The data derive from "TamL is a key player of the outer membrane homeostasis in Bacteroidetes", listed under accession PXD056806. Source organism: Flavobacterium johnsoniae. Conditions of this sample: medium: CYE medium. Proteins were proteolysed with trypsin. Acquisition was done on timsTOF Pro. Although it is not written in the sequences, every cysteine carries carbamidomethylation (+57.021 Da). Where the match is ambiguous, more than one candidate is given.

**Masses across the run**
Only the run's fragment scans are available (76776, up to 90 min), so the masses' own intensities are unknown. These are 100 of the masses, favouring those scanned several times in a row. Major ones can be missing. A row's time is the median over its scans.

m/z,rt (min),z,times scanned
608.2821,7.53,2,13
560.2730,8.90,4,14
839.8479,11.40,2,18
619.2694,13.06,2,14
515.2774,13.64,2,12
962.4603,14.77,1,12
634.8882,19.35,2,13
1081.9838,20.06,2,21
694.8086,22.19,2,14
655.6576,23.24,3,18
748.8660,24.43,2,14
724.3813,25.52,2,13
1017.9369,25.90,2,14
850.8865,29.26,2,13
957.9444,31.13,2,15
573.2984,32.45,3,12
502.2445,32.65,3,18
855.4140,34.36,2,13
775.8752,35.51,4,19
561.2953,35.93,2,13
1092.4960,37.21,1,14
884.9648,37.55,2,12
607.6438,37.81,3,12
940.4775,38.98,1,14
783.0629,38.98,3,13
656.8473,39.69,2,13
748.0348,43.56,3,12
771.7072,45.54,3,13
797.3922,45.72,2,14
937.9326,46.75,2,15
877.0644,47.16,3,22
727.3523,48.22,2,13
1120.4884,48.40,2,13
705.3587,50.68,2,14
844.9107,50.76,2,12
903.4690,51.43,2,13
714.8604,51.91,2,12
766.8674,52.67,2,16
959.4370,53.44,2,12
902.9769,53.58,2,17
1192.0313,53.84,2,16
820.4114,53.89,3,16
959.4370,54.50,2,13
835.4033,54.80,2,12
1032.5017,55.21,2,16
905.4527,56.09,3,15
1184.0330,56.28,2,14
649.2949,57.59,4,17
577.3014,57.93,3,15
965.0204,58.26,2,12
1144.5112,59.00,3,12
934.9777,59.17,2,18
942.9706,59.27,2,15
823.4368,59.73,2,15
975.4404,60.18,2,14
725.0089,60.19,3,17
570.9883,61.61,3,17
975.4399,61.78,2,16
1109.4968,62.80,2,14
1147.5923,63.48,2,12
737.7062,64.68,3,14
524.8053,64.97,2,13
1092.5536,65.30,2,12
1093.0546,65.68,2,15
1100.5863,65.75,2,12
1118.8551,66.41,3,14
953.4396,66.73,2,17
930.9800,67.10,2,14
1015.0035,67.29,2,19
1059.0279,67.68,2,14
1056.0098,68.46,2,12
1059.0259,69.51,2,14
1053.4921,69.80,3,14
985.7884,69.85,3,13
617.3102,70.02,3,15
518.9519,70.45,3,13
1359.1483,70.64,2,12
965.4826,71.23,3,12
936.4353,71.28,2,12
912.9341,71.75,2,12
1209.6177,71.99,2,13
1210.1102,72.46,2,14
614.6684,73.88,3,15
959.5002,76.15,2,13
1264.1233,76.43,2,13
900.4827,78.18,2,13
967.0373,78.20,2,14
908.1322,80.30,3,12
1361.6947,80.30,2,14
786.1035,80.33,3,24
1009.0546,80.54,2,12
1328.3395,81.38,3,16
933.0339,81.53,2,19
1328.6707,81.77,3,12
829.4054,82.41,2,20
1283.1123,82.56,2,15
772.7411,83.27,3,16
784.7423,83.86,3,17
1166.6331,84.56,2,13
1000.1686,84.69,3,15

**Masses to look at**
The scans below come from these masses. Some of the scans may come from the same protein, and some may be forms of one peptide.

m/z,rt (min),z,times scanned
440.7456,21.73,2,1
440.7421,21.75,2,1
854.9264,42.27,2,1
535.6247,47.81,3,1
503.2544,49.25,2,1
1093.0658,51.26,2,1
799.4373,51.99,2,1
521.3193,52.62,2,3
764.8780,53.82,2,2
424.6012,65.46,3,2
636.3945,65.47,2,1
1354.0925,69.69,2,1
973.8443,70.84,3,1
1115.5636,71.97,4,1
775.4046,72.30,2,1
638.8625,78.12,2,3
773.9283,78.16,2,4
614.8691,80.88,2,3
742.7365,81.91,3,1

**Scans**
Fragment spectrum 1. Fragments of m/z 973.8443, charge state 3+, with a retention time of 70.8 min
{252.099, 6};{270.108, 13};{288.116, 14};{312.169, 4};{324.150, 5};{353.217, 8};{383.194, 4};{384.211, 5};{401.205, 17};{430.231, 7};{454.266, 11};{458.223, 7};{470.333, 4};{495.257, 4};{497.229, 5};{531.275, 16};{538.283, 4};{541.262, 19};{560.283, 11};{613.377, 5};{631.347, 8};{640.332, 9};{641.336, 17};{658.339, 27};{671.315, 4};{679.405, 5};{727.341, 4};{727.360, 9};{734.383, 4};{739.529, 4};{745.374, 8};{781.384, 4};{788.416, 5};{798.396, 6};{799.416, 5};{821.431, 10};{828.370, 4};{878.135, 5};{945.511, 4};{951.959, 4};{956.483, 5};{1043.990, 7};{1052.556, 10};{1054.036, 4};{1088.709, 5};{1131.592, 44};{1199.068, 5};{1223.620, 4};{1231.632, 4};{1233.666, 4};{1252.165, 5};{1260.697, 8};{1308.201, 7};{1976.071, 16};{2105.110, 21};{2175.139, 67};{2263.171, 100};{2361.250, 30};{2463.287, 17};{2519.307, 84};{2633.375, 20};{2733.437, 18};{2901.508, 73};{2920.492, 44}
Interpretation: GETLGTVSAQSSSDEIFQNQTIRPILK
Confidence in the match: high
Other possibilities: none found
Peaks accounted for:
b3-H2O: 270.108
b3: 288.116
b4-H2O: 383.194
b4: 401.205
a5: 430.231
b5: 458.223
y4: 470.333
b6-H2O: 541.262
b7-H2O: 640.332
b7: 658.339
y11(2+): 679.405
b8-H2O: 727.360
y6: 739.529
b8: 745.374
b9-H2O: 798.396
y24(3+): 878.135
y18(2+): 1052.556
y20(2+): 1131.592
y22(2+): 1231.632
y24-NH3(2+): 1308.201
y17: 1976.071
y19: 2175.139
y21: 2361.250
y23: 2519.307
y25: 2733.437

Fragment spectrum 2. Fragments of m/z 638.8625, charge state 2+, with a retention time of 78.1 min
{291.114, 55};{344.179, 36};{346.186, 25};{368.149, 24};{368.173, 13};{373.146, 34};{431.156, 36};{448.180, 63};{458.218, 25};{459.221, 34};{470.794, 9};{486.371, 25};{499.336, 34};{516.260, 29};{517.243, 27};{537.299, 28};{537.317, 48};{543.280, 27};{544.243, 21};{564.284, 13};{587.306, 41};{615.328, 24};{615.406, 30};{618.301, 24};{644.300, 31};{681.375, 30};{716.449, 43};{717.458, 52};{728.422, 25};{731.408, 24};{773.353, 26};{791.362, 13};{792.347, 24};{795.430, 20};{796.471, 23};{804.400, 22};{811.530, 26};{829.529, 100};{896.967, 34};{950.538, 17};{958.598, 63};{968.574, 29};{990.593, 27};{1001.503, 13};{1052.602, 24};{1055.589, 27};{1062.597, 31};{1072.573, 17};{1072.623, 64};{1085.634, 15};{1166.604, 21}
Interpretation: GFNEITELILK
Confidence in the match: very high
Other possibilities: none found
Peaks accounted for:
int EIT: 344.179
b4-NH3: 431.156
b4: 448.180
y8-H2O(2+): 470.794
y4: 486.371
b5-NH3: 544.243
y5: 615.406
b6-H2O: 644.300
y6: 716.449
b7-H2O: 773.353
b7: 791.362
y7-H2O: 811.530
y7: 829.529
y8: 958.598
y9-NH3: 1055.589
y9: 1072.623

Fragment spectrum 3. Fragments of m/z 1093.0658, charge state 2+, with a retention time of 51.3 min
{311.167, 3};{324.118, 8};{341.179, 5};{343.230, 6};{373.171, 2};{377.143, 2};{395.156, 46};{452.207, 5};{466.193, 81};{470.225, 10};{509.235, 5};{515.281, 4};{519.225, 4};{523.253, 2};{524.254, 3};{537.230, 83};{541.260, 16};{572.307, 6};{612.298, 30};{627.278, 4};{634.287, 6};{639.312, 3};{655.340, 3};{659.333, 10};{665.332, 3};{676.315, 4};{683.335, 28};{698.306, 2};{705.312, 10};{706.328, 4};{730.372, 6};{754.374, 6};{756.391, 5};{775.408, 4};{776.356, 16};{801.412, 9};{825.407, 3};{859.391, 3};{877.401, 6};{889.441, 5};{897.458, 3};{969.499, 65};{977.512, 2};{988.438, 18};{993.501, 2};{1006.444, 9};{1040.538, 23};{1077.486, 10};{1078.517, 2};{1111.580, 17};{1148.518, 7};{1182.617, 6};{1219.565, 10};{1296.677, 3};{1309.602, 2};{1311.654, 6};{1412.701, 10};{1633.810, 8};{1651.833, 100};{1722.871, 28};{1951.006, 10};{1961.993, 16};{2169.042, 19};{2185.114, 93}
Interpretation: YAPSGTVVNPIQTTPQSEAPK
Confidence in the match: high
Other possibilities: none found
Peaks accounted for:
y6: 659.333
y7: 756.391
b8: 775.408
b9: 889.441
y11-NH3: 1182.617
y12: 1296.677
b13-NH3: 1311.654
b14-NH3: 1412.701
y19: 1951.006
precursor: 2185.114

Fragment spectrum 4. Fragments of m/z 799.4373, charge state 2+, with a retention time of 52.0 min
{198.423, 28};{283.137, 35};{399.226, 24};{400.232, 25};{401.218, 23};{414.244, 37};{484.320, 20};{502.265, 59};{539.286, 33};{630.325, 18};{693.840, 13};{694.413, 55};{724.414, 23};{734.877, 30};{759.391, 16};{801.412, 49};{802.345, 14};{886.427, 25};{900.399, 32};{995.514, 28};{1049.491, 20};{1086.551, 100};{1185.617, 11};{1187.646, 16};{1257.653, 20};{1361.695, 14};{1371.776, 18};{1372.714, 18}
Interpretation: LIDAVSLQQQTEPR
Confidence in the match: high
Other possibilities: none found
Peaks accounted for:
int IDAV: 399.226
y3: 401.218
y4: 502.265
y5: 630.325
b7-H2O: 694.413
y7: 886.427
y9: 1086.551
y10: 1185.617

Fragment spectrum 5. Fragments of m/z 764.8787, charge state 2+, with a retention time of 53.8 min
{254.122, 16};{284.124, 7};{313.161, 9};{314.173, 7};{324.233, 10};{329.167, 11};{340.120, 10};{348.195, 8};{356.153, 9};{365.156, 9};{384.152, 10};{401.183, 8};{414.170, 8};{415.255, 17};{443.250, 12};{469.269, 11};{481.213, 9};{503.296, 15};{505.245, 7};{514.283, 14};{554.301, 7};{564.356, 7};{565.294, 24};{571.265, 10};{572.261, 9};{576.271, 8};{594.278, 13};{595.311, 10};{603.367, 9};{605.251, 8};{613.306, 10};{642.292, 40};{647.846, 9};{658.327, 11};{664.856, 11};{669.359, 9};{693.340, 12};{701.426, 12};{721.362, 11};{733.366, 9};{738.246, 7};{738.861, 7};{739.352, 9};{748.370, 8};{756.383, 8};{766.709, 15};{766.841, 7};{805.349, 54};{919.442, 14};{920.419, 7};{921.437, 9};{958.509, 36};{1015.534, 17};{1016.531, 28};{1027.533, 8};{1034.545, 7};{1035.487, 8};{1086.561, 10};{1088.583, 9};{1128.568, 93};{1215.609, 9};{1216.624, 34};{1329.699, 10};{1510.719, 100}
Interpretation: QGNTPLLYACYTK
Confidence in the match: low
Other possibilities: QGNTPLIYACYTK (low)
Peaks accounted for (top candidate):
int LYA: 348.195
b4-NH3: 384.152
b4: 401.183
b5-NH3: 481.213
y4: 571.265
b6-NH3: 594.278
y5: 642.292
y6: 805.349
b9: 958.509
y9: 1128.568

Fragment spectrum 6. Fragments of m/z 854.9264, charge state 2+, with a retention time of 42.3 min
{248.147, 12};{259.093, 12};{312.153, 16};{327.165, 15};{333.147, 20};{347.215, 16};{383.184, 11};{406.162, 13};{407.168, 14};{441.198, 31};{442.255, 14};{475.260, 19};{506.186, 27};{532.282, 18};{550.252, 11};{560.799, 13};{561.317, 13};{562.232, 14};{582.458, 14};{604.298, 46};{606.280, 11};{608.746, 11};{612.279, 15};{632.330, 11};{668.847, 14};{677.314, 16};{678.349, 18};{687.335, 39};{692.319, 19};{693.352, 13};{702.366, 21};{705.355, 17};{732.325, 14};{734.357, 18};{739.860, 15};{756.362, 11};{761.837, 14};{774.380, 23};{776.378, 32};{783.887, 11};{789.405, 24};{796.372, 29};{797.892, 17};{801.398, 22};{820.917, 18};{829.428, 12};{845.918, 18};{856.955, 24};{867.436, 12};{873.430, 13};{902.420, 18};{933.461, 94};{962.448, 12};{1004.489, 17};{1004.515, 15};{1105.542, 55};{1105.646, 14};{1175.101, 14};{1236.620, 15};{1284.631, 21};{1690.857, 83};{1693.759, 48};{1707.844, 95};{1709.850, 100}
Interpretation: VVFEETASGSAGDQIAK
Confidence in the match: high
Other possibilities: none found
Peaks accounted for:
y4-NH3: 442.255
b4: 475.260
b5: 604.298
b6-H2O: 687.335
y7: 702.366
b6: 705.355
b7: 776.378
y8: 789.405
y16-H2O(2+): 796.372
precursor-H2O(2+): 845.918
b9-H2O: 902.420
y10: 933.461
y11: 1004.489
y12: 1105.542

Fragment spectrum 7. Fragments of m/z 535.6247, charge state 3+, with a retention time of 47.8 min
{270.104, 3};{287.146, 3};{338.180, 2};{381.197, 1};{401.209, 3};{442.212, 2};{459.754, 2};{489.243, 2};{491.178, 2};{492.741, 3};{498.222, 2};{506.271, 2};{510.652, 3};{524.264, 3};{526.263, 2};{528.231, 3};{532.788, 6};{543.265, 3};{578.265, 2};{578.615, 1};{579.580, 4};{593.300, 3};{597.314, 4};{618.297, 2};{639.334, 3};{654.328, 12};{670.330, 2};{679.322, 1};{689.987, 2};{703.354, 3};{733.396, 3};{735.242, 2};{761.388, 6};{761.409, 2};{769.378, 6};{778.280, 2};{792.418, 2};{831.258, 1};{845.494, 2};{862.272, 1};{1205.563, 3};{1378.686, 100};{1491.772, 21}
Interpretation: LLANEFRPASPAYR
Confidence in the match: very high
Other possibilities: none found
Peaks accounted for:
y2: 338.180
y7(2+): 381.197
y4-NH3: 489.243
y4: 506.271
b5-NH3: 524.264
y9(2+): 532.788
y5: 593.300
y10(2+): 597.314
y11(2+): 654.328
y7: 761.388
y12: 1378.686
y13: 1491.772

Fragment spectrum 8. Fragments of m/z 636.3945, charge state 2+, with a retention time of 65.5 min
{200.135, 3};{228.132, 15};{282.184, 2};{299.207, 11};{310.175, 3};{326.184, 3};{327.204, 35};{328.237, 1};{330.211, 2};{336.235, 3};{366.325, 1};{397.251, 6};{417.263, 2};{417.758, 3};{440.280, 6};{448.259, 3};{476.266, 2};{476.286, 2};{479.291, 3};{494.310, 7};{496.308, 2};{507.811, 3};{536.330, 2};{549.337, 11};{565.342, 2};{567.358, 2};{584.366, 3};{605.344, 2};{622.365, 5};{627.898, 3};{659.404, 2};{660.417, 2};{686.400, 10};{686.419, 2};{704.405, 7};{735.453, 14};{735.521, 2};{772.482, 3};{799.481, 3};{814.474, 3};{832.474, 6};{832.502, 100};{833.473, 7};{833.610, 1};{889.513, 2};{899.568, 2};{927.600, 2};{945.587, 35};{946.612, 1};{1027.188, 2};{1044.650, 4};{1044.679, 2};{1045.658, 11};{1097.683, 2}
Interpretation: NLVIPLGAPLHK
Confidence in the match: very high
Other possibilities: none found
Peaks accounted for:
a2: 200.135
b2: 228.132
a3: 299.207
b3-NH3: 310.175
b3: 327.204
y3: 397.251
b4: 440.280
y4: 494.310
int PLGAPL: 549.337
y5: 565.342
y6-NH3: 605.344
y6: 622.365
y7: 735.453
y8: 832.502
y9: 945.587
y10: 1044.650

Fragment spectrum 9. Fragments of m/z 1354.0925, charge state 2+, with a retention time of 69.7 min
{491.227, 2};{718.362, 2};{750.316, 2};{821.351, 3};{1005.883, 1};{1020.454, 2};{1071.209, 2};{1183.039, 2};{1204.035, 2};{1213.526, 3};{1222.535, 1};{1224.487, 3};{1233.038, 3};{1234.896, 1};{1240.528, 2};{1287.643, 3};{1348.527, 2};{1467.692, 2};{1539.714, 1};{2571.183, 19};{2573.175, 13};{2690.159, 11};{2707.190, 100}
Interpretation: GADVFTSNNNGYSPIWYACSNNQK
Confidence in the match: low
Other possibilities: none found
Peaks accounted for:
y6: 750.316
y7: 821.351
b10: 1020.454
y20(2+): 1183.039
b12-H2O: 1222.535
b12: 1240.528
y12: 1467.692

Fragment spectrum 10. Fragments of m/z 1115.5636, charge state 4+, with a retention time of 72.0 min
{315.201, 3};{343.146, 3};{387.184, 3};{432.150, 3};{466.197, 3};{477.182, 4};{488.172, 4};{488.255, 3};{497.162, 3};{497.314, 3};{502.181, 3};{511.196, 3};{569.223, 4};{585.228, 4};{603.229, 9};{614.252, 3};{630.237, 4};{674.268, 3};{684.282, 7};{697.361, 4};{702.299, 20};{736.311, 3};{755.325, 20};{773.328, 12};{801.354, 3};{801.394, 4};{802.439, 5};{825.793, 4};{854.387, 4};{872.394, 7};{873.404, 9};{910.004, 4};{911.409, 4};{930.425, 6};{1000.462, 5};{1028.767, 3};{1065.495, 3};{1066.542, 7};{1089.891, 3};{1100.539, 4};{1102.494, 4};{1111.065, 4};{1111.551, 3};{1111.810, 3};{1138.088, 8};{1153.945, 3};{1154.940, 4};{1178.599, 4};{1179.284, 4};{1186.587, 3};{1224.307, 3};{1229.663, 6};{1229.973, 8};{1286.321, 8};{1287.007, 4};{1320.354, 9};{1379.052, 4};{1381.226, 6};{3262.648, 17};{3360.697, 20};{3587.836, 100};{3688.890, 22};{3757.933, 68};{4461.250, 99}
Interpretation: no peptide assigned

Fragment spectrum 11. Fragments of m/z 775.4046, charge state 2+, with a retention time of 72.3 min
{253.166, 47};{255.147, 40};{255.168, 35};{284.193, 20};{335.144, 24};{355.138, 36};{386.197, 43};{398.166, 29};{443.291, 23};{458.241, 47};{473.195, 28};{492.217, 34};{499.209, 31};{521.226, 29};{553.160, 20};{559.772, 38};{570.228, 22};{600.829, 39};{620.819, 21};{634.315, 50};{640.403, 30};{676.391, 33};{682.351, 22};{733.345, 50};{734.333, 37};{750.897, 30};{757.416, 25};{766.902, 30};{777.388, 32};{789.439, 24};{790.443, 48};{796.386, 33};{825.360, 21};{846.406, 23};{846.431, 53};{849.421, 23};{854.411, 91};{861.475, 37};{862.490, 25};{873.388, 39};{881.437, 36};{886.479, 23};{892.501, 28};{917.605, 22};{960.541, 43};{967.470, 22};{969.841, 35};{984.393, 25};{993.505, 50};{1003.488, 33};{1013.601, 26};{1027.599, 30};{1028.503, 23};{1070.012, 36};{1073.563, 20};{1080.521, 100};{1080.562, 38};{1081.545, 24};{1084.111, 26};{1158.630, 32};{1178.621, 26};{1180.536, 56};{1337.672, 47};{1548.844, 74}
Interpretation: IVAWSFLNNTEQK
Confidence in the match: very high
Other possibilities: none found
Peaks accounted for:
b3: 284.193
y3-H2O: 386.197
y6: 733.345
precursor-NH3(2+): 766.902
y7: 846.431
y8: 993.505
b9-NH3: 1028.503
y9: 1080.521
y11: 1337.672

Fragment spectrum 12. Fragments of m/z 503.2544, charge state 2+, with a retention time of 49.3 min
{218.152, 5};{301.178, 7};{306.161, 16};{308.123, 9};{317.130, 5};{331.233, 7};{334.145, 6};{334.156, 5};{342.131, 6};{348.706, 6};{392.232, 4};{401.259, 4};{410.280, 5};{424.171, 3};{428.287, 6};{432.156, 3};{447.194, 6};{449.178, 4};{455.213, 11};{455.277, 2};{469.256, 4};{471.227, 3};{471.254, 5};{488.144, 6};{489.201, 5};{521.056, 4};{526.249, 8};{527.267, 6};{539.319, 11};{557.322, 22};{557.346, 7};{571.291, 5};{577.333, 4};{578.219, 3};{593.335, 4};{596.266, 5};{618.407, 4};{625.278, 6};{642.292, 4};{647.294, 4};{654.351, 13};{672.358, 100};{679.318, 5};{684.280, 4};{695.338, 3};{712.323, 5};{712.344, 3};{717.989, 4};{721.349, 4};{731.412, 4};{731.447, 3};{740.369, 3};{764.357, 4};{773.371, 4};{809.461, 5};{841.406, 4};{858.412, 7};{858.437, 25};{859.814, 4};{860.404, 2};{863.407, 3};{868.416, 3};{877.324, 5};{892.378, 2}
Interpretation: FWDEPIAK
Confidence in the match: very high
Other possibilities: none found
Peaks accounted for:
y2: 218.152
a2: 306.161
y3: 331.233
b2: 334.156
int DEP: 342.131
y4: 428.287
b3: 449.178
int DEPI: 455.213
y5-H2O: 539.319
y5: 557.322
b4: 578.219
y6-H2O: 654.351
y6: 672.358
y7-NH3: 841.406
y7: 858.437

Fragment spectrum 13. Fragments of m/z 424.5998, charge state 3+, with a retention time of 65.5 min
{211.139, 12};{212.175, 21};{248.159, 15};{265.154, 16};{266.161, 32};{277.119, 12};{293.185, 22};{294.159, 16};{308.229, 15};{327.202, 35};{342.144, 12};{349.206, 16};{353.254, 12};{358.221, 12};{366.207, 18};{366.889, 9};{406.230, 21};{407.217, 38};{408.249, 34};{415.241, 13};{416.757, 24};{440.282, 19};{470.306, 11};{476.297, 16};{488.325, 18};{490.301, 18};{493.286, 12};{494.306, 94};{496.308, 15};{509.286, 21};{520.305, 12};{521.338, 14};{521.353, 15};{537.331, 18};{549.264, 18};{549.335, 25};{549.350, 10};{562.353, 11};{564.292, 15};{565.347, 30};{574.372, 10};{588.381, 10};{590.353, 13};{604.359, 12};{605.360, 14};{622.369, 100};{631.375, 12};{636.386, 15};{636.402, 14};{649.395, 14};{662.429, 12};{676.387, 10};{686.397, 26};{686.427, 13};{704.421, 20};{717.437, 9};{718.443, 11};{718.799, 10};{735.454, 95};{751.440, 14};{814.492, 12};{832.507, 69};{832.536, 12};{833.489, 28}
The same neutral mass as scan 8, at another charge and at about the same time. Shared peaks include that scan's b3, b4, y4, y5, y6, y7 and y8.
Interpretation: NLVIPLGAPLHK
Confidence in the match: very high
Other possibilities: none found
Peaks accounted for:
y2-H2O: 266.161
b3: 327.202
y8-NH3(2+): 408.249
y8(2+): 416.757
b4: 440.282
y4-H2O: 476.297
y4: 494.306
y5: 565.347
y6: 622.369
y7: 735.454
y8: 832.507

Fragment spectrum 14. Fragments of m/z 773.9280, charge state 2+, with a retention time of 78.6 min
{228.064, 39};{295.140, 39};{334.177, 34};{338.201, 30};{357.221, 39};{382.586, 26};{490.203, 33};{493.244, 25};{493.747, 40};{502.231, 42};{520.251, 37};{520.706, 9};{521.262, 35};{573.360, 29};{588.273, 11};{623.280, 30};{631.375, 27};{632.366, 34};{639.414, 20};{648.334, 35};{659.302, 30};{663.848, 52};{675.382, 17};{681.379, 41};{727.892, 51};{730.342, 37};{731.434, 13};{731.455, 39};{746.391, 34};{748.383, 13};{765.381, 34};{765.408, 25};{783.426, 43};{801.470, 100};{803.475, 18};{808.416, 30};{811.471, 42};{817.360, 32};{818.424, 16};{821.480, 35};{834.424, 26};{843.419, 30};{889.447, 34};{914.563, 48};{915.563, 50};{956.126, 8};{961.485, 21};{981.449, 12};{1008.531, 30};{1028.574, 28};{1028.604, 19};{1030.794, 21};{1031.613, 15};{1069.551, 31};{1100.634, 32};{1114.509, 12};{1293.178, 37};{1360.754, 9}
Interpretation: SVFNANLAVELLEK
Confidence in the match: high
Other possibilities: none found
Peaks accounted for:
b3: 334.177
b5-NH3: 502.231
y5: 631.375
b7: 746.391
precursor-NH3(2+): 765.408
y7: 801.470
y8: 914.563
y8+i: 915.563
y9: 1028.604
y12: 1360.754

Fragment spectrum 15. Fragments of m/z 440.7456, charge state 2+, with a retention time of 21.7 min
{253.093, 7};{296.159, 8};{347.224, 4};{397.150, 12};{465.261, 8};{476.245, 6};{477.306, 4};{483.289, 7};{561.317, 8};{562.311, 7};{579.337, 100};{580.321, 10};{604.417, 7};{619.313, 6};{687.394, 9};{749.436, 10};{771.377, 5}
Interpretation: MGIPAHVR
Confidence in the match: high
Other possibilities: none found
Peaks accounted for:
y4-NH3: 465.261
y5-NH3: 562.311
y5: 579.337
y7: 749.436

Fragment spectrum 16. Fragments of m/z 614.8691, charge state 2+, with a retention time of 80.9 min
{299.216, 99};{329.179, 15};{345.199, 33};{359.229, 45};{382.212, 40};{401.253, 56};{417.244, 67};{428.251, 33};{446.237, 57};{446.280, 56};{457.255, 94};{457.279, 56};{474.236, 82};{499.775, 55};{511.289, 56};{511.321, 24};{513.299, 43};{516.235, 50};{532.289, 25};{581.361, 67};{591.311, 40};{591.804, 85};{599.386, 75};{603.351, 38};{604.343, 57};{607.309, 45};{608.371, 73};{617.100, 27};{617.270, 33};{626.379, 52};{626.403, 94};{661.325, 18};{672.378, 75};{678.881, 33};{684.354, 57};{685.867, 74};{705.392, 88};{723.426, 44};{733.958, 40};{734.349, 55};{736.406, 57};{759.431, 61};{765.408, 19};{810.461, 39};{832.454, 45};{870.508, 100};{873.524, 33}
Interpretation: AIIVQTPFVQI
Confidence in the match: high
Other possibilities: none found
Peaks accounted for:
y3: 359.229
y5: 603.351
b6-H2O: 608.371
b6: 626.379
y7: 832.454
b8: 870.508

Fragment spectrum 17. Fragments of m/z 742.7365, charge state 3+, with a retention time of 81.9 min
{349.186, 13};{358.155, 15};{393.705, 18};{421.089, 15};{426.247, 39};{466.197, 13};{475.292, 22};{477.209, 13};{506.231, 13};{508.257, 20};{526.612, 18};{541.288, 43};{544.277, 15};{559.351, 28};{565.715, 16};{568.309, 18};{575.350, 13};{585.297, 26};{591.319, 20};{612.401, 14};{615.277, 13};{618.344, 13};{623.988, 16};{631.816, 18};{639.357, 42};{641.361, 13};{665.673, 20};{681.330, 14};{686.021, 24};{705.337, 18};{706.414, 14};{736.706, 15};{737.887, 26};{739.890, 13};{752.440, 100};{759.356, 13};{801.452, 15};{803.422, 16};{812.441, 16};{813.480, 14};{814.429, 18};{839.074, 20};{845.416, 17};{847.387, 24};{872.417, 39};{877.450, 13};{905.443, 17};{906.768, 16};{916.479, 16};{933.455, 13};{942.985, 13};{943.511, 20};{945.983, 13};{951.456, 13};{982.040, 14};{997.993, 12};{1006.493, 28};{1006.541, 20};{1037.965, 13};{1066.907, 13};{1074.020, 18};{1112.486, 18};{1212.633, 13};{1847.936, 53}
Interpretation: ITQFLPLESMSNLIVNPGPR
Confidence in the match: high
Other possibilities: none found
Peaks accounted for:
y4: 426.247
y6: 639.357
y7: 752.440
y15-H2O(2+): 803.422
y15(2+): 812.441
b7: 813.480
y18(2+): 1006.541

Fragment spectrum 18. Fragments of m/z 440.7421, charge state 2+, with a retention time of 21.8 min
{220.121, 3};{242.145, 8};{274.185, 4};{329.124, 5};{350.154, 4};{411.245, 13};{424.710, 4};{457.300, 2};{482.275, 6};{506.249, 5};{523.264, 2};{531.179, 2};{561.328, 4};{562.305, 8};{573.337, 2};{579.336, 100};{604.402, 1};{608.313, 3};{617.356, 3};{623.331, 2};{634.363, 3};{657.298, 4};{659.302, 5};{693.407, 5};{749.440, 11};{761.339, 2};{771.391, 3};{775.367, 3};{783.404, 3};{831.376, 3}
Interpretation: MGIPAHVR
Confidence in the match: high
Other possibilities: none found
Peaks accounted for:
y2: 274.185
y3: 411.245
y4: 482.275
y5-NH3: 562.305
y5: 579.336
y7: 749.440

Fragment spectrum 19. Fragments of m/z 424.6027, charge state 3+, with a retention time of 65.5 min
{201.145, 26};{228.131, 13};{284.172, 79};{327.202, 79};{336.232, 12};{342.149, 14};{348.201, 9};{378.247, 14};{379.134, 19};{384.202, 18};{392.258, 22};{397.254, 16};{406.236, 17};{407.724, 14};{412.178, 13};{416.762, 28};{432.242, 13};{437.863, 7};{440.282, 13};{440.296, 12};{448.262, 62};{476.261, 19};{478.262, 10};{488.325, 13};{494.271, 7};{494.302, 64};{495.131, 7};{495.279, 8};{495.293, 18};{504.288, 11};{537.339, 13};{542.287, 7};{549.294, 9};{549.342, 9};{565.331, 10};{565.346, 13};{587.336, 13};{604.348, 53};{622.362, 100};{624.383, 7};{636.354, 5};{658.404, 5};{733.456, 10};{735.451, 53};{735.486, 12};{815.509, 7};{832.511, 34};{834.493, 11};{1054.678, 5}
The same precursor as scan 13 and at about the same time. The peaks in common include scan 13's b3, b4, y4, y5, y6, y7, y8 and y8(2+).
Interpretation: NLVIPLGAPLHK
Confidence in the match: high
Other possibilities: none found
Peaks accounted for:
b2: 228.131
y2: 284.172
b3: 327.202
int PLH: 348.201
y3: 397.254
y8(2+): 416.762
b4: 440.282
y4: 494.302
b5: 537.339
int PLGAPL: 549.342
y5: 565.346
y6: 622.362
y7: 735.451
y8: 832.511

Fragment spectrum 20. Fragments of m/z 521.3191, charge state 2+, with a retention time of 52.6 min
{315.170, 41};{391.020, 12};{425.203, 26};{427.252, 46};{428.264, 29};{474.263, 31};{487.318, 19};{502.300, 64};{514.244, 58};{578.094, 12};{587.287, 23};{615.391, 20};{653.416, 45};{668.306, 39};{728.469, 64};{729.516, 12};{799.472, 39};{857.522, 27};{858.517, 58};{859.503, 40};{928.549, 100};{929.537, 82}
Interpretation: IAELLLQNK
Confidence in the match: very high
Other possibilities: none found
Peaks accounted for:
b4: 427.252
y4: 502.300
y5: 615.391
b6: 653.416
y6: 728.469
y7: 857.522
y8: 928.549

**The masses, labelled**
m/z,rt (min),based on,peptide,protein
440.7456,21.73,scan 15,MGIPAHVR,Sodium:dicarboxylate symporter (A5FJS7)
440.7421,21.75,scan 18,MGIPAHVR,Sodium:dicarboxylate symporter (A5FJS7)
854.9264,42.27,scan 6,VVFEETASGSAGDQIAK,Sodium:dicarboxylate symporter (A5FJS7)
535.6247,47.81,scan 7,LLANEFRPASPAYR,RagB/SusD domain protein (A5FKM3)
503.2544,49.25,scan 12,FWDEPIAK,Thiol:disulfide interchange protein (A0A1J7CJW6)
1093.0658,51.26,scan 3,YAPSGTVVNPIQTTPQSEAPK,Ankyrin (A5FLJ0)
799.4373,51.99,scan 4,LIDAVSLQQQTEPR,rlmF
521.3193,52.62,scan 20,IAELLLQNK,Ankyrin (A5FLJ0)
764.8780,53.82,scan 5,QGNTPLLYACYTK (I or L uncertain),Ankyrin (A5FLJ0)
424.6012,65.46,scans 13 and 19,NLVIPLGAPLHK,Sodium:dicarboxylate symporter (A5FJS7)
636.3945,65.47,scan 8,NLVIPLGAPLHK,Sodium:dicarboxylate symporter (A5FJS7)
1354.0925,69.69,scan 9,GADVFTSNNNGYSPIWYACSNNQK (uncertain),"Ankyrin (A5FLJ0), if the peptide is right"
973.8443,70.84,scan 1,GETLGTVSAQSSSDEIFQNQTIRPILK,Glyoxalase (A0A1M5SUF9)
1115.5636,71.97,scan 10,unknown,-
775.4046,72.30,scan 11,IVAWSFLNNTEQK,rlmF
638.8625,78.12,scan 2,GFNEITELILK,Ankyrin (A5FLJ0)
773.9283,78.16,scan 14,SVFNANLAVELLEK,RagB/SusD domain protein (A5FKM3)
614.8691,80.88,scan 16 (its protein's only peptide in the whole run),AIIVQTPFVQI,gcvT (rests on one peptide)
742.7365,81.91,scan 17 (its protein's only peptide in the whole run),ITQFLPLESMSNLIVNPGPR,ABC-2 family transporter protein (A0A1M5JGA5) (rests on one peptide)

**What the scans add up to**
- Scans 2, 3, 5 and 20: 4 peptides of Ankyrin (Fjoh_0898, A5FLJ0). These scans cover residues 16-24, 166-178 and 378-409 of its 450 residues. Scan 9 may belong here too.
- Scans 4 and 11: 2 peptides of Ribosomal RNA large subunit methyltransferase F (rlmF, A5FHX5). These scans cover residues 160-173 and 300-312 of its 316 residues.
- Scans 6, 8, 13, 15, 18 and 19: 3 peptides of Sodium:dicarboxylate symporter (Fjoh_1513, A5FJS7). These scans cover residues 115-131 and 282-301 of its 407 residues.
- Scans 7 and 14: 2 peptides of RagB/SusD domain protein (Fjoh_1212, A5FKM3). These scans cover residues 125-138 and 467-480 of its 502 residues.